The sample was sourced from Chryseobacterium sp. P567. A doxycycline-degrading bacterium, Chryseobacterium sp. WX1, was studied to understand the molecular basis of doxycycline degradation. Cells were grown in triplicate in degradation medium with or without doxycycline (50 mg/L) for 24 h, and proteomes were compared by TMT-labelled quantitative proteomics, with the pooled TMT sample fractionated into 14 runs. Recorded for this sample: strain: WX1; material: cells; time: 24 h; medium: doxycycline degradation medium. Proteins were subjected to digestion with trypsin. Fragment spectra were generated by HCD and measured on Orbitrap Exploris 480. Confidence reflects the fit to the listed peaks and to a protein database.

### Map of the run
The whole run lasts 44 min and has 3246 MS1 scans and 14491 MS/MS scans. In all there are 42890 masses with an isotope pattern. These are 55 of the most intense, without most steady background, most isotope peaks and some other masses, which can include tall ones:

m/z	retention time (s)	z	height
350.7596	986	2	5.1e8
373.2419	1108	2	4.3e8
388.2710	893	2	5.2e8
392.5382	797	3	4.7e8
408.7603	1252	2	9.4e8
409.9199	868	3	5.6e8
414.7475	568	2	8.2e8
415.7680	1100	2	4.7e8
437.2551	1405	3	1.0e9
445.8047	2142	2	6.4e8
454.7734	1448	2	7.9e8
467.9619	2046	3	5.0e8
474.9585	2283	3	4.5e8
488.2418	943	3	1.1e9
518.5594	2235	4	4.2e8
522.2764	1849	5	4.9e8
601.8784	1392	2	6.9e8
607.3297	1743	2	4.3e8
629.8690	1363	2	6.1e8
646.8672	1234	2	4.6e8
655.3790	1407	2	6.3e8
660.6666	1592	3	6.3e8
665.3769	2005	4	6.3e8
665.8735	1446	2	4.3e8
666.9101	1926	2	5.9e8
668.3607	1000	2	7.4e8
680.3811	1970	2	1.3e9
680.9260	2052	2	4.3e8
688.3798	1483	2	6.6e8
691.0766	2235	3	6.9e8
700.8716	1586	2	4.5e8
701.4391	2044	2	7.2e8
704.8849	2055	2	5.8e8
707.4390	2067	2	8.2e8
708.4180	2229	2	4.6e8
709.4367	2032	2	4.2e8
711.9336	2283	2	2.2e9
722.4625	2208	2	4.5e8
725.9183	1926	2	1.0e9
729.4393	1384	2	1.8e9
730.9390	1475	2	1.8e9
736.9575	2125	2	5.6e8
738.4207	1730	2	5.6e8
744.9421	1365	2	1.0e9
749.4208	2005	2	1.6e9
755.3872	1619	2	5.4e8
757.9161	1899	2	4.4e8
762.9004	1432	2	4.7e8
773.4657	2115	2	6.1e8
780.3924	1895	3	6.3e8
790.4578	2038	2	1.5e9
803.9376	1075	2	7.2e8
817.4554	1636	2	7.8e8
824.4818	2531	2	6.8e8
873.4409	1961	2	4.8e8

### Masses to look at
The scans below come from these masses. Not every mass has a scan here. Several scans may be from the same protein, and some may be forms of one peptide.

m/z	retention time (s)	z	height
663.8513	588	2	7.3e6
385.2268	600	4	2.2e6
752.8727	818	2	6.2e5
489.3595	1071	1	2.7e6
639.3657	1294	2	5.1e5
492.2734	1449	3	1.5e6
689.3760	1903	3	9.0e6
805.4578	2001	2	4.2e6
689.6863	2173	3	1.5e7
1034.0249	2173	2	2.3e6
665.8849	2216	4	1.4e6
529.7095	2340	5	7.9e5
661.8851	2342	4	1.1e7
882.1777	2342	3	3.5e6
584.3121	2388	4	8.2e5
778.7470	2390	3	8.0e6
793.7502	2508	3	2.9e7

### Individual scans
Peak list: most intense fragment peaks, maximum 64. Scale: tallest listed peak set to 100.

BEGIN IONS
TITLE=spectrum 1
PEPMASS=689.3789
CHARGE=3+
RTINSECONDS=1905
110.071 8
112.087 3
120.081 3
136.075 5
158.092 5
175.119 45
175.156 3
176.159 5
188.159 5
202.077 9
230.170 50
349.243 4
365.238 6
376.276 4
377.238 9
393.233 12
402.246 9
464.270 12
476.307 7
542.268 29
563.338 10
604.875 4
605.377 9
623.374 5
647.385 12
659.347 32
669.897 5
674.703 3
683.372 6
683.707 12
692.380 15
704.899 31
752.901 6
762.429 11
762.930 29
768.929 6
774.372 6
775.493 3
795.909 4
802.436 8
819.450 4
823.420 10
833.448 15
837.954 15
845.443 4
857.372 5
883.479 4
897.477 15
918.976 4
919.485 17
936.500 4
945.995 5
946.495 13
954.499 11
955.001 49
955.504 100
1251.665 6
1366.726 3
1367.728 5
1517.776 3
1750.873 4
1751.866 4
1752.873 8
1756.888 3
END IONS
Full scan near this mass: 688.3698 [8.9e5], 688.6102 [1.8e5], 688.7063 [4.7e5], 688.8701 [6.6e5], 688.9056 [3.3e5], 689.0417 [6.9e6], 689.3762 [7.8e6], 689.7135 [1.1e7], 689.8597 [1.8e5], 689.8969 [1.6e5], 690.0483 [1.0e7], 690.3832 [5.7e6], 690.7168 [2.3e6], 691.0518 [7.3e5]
Identified fragments:
H immonium 110.07
R-NH3 immonium 112.09
F immonium 120.08
y1-NH3 158.09
y1 175.12
whole tag 230.17
a1 349.24
b1 377.24
b2 476.31
y4 542.27
b6 2+ 604.88
b6 2+ isotope 605.38
b3 623.37
prec-NH3 3+ 683.37
prec-NH3 3+ isotope 683.71
b9 2+ 762.43
b9 2+ isotope 762.93
y7 857.37
b12 2+ 946.00
b12 2+ isotope 946.50
Ranked matches:
1. (+229.16)-FVFIK(+229.16)DEADHTER picked at isotope +1 [confident]
From: Uncharacterized protein (EU348_15510, A0A411DQB8, Chryseobacterium indologenes)

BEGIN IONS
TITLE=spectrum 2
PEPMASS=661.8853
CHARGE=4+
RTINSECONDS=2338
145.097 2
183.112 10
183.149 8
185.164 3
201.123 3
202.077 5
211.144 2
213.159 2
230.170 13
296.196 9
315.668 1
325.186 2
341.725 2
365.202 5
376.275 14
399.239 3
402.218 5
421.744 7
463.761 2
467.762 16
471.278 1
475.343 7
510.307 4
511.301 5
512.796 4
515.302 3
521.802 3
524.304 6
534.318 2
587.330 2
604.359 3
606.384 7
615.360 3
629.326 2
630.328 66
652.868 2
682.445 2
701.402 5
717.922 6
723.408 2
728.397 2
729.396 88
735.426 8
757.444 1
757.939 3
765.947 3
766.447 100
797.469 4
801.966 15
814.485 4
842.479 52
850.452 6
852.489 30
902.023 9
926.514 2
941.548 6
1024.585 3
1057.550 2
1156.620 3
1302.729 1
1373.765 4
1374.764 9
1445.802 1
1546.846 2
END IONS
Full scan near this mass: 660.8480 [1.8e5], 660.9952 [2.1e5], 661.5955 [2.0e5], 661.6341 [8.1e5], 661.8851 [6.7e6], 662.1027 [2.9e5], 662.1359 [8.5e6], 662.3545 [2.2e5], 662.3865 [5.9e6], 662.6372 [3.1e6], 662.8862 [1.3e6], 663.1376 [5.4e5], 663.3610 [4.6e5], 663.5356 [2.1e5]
Identified fragments:
internal VT-H2O 183.11
internal PI-CO 183.15
internal VL-CO 185.16
internal VT 201.12
internal PI 211.14
internal VL 213.16
whole tag 230.17
internal PIN 325.19
y1 376.28
b2 402.22
y2 475.34
y9 3+ 511.30
b3 515.30
internal NK(+229.16)D 587.33
y6 2+ 604.36
y3 606.38
b4 630.33
y7-NH3 2+ 652.87
internal PINK(+229.16) 682.45
a5 701.40
y8 2+ 717.92
b5 729.40
y4 735.43
y9-H2O 2+ 757.44
y9-NH3 2+ 757.94
y9 2+ 766.45
internal PINK(+229.16)D 797.47
y10 2+ 801.97
a6 814.49
b6 842.48
y5 850.45
y11 2+ 852.49
y12 2+ 902.02
internal PINK(+229.16)DE 926.51
b7 941.55
b8-H2O 1024.59
Ranked matches:
1. (+229.16)-GDIDVLVTAPINK(+229.16)DEMVK(+229.16) [confident]
From: 4-hydroxythreonine-4-phosphate dehydrogenase PdxA (pdxA, A0AAD1DVW7, Chryseobacterium indologenes)

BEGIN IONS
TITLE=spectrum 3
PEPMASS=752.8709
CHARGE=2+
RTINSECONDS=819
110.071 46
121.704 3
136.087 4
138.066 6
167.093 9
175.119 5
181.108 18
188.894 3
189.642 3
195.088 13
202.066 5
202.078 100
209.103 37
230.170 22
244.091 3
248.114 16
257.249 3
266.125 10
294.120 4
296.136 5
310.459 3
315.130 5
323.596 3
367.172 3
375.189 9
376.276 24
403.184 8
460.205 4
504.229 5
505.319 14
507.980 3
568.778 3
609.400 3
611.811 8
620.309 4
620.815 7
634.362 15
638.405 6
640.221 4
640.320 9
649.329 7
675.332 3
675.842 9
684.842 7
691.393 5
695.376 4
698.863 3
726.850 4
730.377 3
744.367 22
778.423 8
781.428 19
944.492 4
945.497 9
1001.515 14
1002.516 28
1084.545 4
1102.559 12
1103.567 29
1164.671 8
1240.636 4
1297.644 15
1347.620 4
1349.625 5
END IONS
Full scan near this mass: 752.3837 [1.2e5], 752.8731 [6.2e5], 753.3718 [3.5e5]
Identified fragments:
H immonium 110.07
internal GH-CO 167.09
a2 181.11
internal GH 195.09
b2 209.10
whole tag 230.17
b3-H2O 248.11
b3 266.13
internal GHT 296.14
internal AGHT 367.17
a4 375.19
y1 376.28
b4 403.18
b5 504.23
y2 505.32
y8 2+ 620.31
y3 634.36
y10-H2O 2+ 675.33
prec-NH3 2+ 744.37
y4 781.43
y5 944.49
y6 1001.52
y7-H2O 1084.55
y7 1102.56
Ranked matches:
1. HAGHTGYFEEK(+229.16) [confident]
From: 4-hydroxythreonine-4-phosphate dehydrogenase PdxA (pdxA, A0AAD1DVW7, Chryseobacterium indologenes)

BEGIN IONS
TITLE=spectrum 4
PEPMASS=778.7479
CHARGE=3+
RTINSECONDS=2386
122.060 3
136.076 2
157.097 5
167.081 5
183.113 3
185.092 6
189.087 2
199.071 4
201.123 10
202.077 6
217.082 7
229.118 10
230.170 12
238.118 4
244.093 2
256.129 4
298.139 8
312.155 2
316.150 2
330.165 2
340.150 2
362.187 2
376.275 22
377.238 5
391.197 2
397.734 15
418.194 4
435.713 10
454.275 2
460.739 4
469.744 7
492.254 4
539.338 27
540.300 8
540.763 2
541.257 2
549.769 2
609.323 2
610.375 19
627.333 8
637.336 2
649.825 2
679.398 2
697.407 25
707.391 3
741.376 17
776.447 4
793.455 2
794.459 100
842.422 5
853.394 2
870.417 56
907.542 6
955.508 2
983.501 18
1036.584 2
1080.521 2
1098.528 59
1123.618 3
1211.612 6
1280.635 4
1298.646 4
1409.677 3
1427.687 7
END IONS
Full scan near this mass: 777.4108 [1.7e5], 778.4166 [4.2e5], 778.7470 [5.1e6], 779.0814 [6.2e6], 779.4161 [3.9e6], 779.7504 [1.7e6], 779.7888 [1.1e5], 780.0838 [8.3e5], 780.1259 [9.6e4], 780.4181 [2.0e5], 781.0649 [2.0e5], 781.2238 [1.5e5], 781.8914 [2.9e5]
Identified fragments:
Y immonium 136.08
internal PS-CO 157.10
internal PS-H2O 167.08
internal IS-H2O 183.11
internal PS 185.09
internal SE-CO 189.09
internal SE-H2O 199.07
internal IS 201.12
internal SE 217.08
internal ID 229.12
whole tag 230.17
internal PSA-H2O 238.12
internal NE 244.09
internal PSA 256.13
internal DIS-H2O 298.14
internal ISE-H2O 312.16
internal DIS 316.15
internal ISE 330.17
y1 376.28
b1 377.24
y5 2+ 397.73
y6 2+ 454.28
y2 539.34
b2 540.30
b3-H2O 609.32
y3 610.38
b3 627.33
y4-H2O 679.40
y4 697.41
b4 741.38
y5-H2O 776.45
y5 794.46
a5 842.42
b5-NH3 853.39
b5 870.42
y6 907.54
a6 955.51
b6 983.50
y7 1036.58
b7-H2O 1080.52
b7 1098.53
y8 1123.62
b8 1211.61
b9-H2O 1280.64
b9 1298.65
b10-H2O 1409.68
b10 1427.69
Ranked matches:
1. (+229.16)-FYSNEIDISELPSAYK(+229.16) [confident]
From: 3'-phosphate/5'-hydroxy nucleic acid ligase (EU348_16235, A0A411DQJ7, Chryseobacterium indologenes)

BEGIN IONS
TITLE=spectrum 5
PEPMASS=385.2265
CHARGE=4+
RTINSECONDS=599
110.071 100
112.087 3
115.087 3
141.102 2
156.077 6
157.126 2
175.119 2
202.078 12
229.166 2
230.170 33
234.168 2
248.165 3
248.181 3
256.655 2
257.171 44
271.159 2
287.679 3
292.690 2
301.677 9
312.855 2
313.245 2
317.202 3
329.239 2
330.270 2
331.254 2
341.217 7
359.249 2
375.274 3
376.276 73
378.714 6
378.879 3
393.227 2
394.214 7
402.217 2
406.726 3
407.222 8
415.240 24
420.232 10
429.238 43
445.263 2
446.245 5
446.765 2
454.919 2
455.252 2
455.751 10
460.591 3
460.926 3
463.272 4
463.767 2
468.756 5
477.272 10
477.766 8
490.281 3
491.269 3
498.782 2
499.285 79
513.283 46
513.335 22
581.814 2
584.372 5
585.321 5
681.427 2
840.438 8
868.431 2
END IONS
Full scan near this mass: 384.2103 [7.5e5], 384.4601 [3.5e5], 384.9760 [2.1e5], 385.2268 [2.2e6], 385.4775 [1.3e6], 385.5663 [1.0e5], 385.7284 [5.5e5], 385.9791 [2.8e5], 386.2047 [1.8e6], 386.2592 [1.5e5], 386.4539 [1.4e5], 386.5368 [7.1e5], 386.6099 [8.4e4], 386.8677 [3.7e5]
Identified fragments:
H immonium 110.07
R-NH3 immonium 112.09
whole tag 230.17
y2 2+ 257.17
y3 2+ 292.69
b3 2+ 301.68
y7 3+ 312.86
b1 317.20
y4 2+ 341.22
y1-NH3 359.25
y1 376.28
b5 2+ 378.71
b6-H2O 2+ 420.23
b6 2+ 429.24
b2 446.25
b7-H2O 2+ 468.76
b7 2+ 477.77
b8 2+ 513.28
y2 513.34
b9 2+ 581.81
y3 584.37
b3-NH3 585.32
y4 681.43
b6-NH3 840.44
Ranked matches:
1. (+229.16)-SERPGTPAHK(+229.16) [confident]
From: tRNA-2-methylthio-N(6)-dimethylallyladenosine synthase (miaB, A0A411DPD6, Chryseobacterium indologenes)

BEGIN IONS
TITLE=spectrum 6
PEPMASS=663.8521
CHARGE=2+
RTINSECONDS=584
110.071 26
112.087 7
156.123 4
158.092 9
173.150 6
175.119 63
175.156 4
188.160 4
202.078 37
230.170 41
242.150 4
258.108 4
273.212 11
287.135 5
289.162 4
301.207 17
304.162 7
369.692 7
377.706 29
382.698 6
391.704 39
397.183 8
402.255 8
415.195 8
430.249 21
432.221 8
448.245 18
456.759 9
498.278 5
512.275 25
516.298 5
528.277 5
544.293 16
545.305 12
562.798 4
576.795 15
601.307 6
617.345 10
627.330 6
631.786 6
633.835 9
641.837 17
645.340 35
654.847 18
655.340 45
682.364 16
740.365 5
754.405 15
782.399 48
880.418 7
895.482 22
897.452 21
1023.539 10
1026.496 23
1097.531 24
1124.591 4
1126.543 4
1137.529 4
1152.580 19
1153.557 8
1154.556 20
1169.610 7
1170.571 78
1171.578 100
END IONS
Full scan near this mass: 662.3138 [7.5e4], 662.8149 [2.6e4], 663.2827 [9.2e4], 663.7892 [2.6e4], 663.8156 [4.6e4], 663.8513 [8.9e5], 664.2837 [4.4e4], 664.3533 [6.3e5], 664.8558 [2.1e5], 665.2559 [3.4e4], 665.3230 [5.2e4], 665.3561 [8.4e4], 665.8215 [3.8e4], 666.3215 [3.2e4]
Identified fragments:
H immonium 110.07
R-NH3 immonium 112.09
y1-NH3 158.09
y1 175.12
whole tag 230.17
internal LQ 242.15
internal QE 258.11
a1 273.21
y2-NH3 287.14
b1 301.21
y2 304.16
b5-H2O 2+ 382.70
b5 2+ 391.70
a2 402.26
y3-NH3 415.20
b2 430.25
y3 432.22
b6 2+ 448.25
b7 2+ 512.28
a3 516.30
y4-NH3 528.28
b3 544.29
y4 545.31
b8 2+ 576.80
a4 617.35
b4-H2O 627.33
b4 645.34
prec-H2O 2+ 654.85
prec-NH3 2+ 655.34
y5 682.36
a5 754.41
b5 782.40
y7-NH3 880.42
b6 895.48
y7 897.45
b7 1023.54
y8 1026.50
a8 1124.59
b8 1152.58
Ranked matches:
1. (+229.16)-AENTHLQER [confident]
From: IucA/IucC family siderophore biosynthesis protein (EU348_10535, A0A411DMM2, Chryseobacterium indologenes)

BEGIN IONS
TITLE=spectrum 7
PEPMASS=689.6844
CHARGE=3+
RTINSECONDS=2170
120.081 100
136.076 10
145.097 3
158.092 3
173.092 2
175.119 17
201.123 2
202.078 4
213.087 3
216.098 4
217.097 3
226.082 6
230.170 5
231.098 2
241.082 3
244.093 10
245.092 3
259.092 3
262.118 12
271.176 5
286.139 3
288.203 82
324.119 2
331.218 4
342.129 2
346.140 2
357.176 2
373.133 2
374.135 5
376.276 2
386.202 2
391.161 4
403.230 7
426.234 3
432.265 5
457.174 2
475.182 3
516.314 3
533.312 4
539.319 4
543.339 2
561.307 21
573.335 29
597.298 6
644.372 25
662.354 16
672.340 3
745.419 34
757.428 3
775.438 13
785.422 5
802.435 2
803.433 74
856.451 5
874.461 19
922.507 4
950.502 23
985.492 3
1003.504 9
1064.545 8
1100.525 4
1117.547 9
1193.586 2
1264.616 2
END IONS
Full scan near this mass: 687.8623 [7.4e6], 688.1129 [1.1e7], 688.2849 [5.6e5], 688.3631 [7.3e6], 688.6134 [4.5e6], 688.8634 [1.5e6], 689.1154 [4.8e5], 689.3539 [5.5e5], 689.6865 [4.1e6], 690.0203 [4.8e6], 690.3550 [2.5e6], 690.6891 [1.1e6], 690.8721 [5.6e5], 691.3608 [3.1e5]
Identified fragments:
F immonium 120.08
internal TA-CO 145.10
y1-NH3 158.09
internal TA 173.09
y1 175.12
internal TE-H2O 213.09
internal NE-CO 216.10
internal NE-H2O 226.08
whole tag 230.17
internal TE 231.10
internal EE-H2O 241.08
internal NE 244.09
internal EE 259.09
internal FN 262.12
y2-NH3 271.18
internal GLD 286.14
y2 288.20
b1 331.22
internal AGLD 357.18
internal NEE 373.13
y3-NH3 386.20
internal FNE 391.16
y3 403.23
b2 432.27
y4 516.31
a3 533.31
b3 561.31
y5 573.34
y6 644.37
b4-H2O 672.34
y7 745.42
a5 775.44
b5-H2O 785.42
b5 803.43
y8-H2O 856.45
y8 874.46
a6 922.51
b6 950.50
y9-H2O 985.49
y9 1003.50
b7 1064.55
y10-NH3 1100.53
y10 1117.55
b8 1193.59
y11 1264.62
Ranked matches:
1. (+229.16)-TTEEIFNEETAGLDIR [confident]
From: 3'-phosphate/5'-hydroxy nucleic acid ligase (EU348_16235, A0A411DQJ7, Chryseobacterium indologenes)

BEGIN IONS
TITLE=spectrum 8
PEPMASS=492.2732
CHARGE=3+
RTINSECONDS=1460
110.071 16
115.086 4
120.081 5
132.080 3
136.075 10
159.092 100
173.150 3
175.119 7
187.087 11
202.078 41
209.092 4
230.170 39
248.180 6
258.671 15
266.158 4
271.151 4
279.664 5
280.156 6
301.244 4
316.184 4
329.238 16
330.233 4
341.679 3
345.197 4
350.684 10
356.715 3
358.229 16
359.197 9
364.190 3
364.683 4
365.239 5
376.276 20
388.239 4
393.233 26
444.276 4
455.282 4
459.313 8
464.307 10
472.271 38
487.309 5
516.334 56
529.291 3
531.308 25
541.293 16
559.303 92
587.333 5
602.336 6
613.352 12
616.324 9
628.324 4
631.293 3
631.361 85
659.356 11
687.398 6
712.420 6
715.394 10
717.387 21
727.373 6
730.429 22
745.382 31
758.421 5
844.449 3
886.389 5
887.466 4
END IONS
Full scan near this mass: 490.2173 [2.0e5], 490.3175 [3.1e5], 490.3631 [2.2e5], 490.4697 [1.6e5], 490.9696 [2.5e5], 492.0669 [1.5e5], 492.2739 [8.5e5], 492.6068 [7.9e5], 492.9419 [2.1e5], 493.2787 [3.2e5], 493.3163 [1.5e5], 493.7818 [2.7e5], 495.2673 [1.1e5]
Identified fragments:
W immonium 159.09
whole tag 230.17
y3 2+ 258.67
y4 2+ 316.18
a1 330.23
y5-H2O 2+ 356.72
b1 358.23
y1 376.28
a2 444.28
y2 459.31
b2 472.27
y3 516.33
a3 531.31
b3-H2O 541.29
b3 559.30
y4-H2O 613.35
y4 631.36
y5-H2O 712.42
a4 717.39
b4-H2O 727.37
y5 730.43
b4 745.38
b5 844.45
Ranked matches:
1. (+229.16)-QNSWVDGT(-18.01)K(+229.16) [fairly confident]
From: S9 family peptidase (EG352_11715, A0AAD1DVF7, Chryseobacterium indologenes)

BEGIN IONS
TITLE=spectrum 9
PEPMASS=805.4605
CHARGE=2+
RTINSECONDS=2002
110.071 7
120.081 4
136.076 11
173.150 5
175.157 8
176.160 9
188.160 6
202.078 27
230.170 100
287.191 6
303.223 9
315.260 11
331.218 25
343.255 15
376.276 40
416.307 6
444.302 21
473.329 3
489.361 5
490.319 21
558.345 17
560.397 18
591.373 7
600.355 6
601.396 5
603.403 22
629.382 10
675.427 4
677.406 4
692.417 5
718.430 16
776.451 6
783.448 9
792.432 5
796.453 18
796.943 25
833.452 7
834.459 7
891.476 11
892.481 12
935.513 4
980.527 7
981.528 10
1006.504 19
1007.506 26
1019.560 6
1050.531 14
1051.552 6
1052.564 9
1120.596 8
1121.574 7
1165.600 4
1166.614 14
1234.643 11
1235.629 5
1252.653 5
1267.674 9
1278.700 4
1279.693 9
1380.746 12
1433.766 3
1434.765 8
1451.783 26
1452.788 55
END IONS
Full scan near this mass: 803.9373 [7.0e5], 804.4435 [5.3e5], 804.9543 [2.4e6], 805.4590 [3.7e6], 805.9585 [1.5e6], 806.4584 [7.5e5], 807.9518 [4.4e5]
Identified fragments:
F immonium 120.08
whole tag 230.17
a1 303.22
b1 331.22
y1 376.28
a2 416.31
b2 444.30
y2 490.32
b3 558.35
y3 603.40
b4 629.38
y4 718.43
b5 776.45
y5 833.45
y5 isotope 834.46
b6 891.48
b6 isotope 892.48
y6 980.53
y6 isotope 981.53
b7 1006.50
b7 isotope 1007.51
y8 1165.60
y9 1278.70
y9 isotope 1279.69
Ranked matches:
1. (+229.16)-TLNAFDDINK(+229.16) picked at isotope +1 [fairly confident]
From: Aminotransferase class I/II-fold pyridoxal phosphate-dependent enzyme (EU348_21135, A0A411DT26, Chryseobacterium indologenes)

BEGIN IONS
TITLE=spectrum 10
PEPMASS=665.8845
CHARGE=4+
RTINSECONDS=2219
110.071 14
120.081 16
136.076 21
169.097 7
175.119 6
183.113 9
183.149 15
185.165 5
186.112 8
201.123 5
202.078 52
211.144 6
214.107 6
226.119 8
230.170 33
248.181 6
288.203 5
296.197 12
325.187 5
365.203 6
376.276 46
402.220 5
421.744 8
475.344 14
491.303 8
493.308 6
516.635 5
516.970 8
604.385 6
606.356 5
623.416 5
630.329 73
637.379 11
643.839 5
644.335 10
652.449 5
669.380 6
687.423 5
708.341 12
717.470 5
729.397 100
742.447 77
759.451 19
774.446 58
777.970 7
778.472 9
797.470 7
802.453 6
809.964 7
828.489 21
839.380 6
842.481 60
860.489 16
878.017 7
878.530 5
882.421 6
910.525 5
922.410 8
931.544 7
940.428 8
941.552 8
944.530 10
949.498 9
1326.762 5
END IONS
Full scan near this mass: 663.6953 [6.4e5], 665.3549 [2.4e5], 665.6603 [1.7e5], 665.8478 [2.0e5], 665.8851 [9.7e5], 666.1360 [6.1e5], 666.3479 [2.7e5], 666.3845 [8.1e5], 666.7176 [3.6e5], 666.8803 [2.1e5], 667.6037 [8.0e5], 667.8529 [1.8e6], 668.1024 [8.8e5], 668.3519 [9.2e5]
Against scan 2, the neutral mass is about 16.00 Da heavier. Recurring here: scan 2's b2, b4, b5, b6, b7, y1 and y2. Moved by the same mass, divided by the ion's charge: that scan's y9 2+ to 774.45, y9 3+ to 516.64, y10 2+ to 809.96, y11 2+ to 860.49.
Identified fragments:
internal AP 169.10
internal VT-H2O 183.11
internal PI-CO 183.15
internal VT 201.12
internal PI 211.14
whole tag 230.17
internal PIN 325.19
y1 376.28
b2 402.22
y2 475.34
y9 3+ 516.64
y9 3+ isotope 516.97
b4 630.33
y7-CH4SO 2+ 637.38
y7 2+ 669.38
y4-CH4SO 687.42
b5 729.40
y9-CH4SO 2+ 742.45
y9 2+ 774.45
y10-CH4SO 2+ 777.97
y10-CH4SO 2+ isotope 778.47
internal PINK(+229.16)D 797.47
y5-CH4SO 802.45
y10 2+ 809.96
y11-CH4SO 2+ 828.49
b6 842.48
y11 2+ 860.49
b7 941.55
Ranked matches:
1. (+229.16)-GDIDVLVTAPINK(+229.16)DEM(+15.99)VK(+229.16) [confident]
From: 4-hydroxythreonine-4-phosphate dehydrogenase PdxA (pdxA, A0AAD1DVW7, Chryseobacterium indologenes)
Likely also present: (+229.16)-EGYEMTIGQPQVIFR, charge 3, m/z 666.35; its peaks: y1 175.12, b4 708.34, y6 759.45, b5 839.38, b6 940.43, y8 944.53

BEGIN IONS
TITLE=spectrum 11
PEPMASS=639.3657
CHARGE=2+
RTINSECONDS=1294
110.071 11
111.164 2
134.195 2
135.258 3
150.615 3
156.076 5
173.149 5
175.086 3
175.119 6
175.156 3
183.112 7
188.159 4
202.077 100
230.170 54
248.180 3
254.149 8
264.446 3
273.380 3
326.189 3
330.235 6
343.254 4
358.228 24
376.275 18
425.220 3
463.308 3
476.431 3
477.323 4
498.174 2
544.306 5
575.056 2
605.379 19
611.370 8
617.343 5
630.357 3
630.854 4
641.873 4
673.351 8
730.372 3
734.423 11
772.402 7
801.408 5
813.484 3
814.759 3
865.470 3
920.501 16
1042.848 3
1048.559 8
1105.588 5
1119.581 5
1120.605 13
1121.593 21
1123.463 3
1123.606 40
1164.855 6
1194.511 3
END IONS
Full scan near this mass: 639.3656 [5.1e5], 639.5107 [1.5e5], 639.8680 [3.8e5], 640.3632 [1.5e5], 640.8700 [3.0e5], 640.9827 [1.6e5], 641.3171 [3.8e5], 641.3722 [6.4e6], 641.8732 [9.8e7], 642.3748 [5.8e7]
Identified fragments:
whole tag 230.17
a1 330.24
b1 358.23
y1 376.28
y2 477.32
b2 544.31
y4 605.38
prec-H2O 2+ 630.36
prec-NH3 2+ 630.85
b3 673.35
b4 730.37
y5 734.42
b5 801.41
y6 920.50
Ranked matches:
1. (+229.16)-QWEGATK(+229.16) [confident]
From: S9 family peptidase (EG352_11715, A0AAD1DVF7, Chryseobacterium indologenes)

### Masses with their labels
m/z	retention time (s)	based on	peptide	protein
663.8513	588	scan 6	(+229.16)-AENTHLQER	IucA/IucC family siderophore biosynthesis protein (A0A411DMM2)
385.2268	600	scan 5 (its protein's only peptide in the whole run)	(+229.16)-SERPGTPAHK(+229.16)	miaB (rests on one peptide)
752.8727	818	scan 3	HAGHTGYFEEK(+229.16)	pdxA
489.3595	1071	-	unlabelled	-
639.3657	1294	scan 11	(+229.16)-QWEGATK(+229.16)	S9 family peptidase (A0AAD1DVF7)
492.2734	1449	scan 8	(+229.16)-QNSWVDGT(-18.01)K(+229.16)	S9 family peptidase (A0AAD1DVF7)
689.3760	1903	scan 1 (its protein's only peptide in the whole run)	(+229.16)-FVFIK(+229.16)DEADHTER picked at isotope +1	Uncharacterized protein (A0A411DQB8) (rests on one peptide)
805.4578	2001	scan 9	(+229.16)-TLNAFDDINK(+229.16) picked at isotope +1	Aminotransferase class I/II-fold pyridoxal phosphate-dependent enzyme (A0A411DT26)
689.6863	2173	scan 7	(+229.16)-TTEEIFNEETAGLDIR	3'-phosphate/5'-hydroxy nucleic acid ligase (A0A411DQJ7)
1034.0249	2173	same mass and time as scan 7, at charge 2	(+229.16)-TTEEIFNEETAGLDIR	3'-phosphate/5'-hydroxy nucleic acid ligase (A0A411DQJ7)
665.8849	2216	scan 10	(+229.16)-GDIDVLVTAPINK(+229.16)DEM(+15.99)VK(+229.16)	pdxA
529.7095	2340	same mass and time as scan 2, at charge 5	(+229.16)-GDIDVLVTAPINK(+229.16)DEMVK(+229.16)	pdxA
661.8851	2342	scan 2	(+229.16)-GDIDVLVTAPINK(+229.16)DEMVK(+229.16)	pdxA
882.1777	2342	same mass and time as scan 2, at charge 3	(+229.16)-GDIDVLVTAPINK(+229.16)DEMVK(+229.16)	pdxA
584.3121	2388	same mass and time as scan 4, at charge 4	(+229.16)-FYSNEIDISELPSAYK(+229.16)	3'-phosphate/5'-hydroxy nucleic acid ligase (A0A411DQJ7)
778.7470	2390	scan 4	(+229.16)-FYSNEIDISELPSAYK(+229.16)	3'-phosphate/5'-hydroxy nucleic acid ligase (A0A411DQJ7)
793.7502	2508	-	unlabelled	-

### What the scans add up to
- Scans 2, 3 and 10: 2 peptides of 4-hydroxythreonine-4-phosphate dehydrogenase PdxA (pdxA, A0AAD1DVW7, Chryseobacterium indologenes). These scans cover residues 115-132 and 137-147 of its 363 residues.
- Scans 4 and 7: 2 peptides of 3'-phosphate/5'-hydroxy nucleic acid ligase (EU348_16235, A0A411DQJ7, Chryseobacterium indologenes). These scans cover residues 382-413 of its 460 residues.
- Scans 8 and 11: 2 peptides of S9 family peptidase (EG352_11715, A0AAD1DVF7, Chryseobacterium indologenes). These scans cover residues 439-445 and 772-780 of its 963 residues.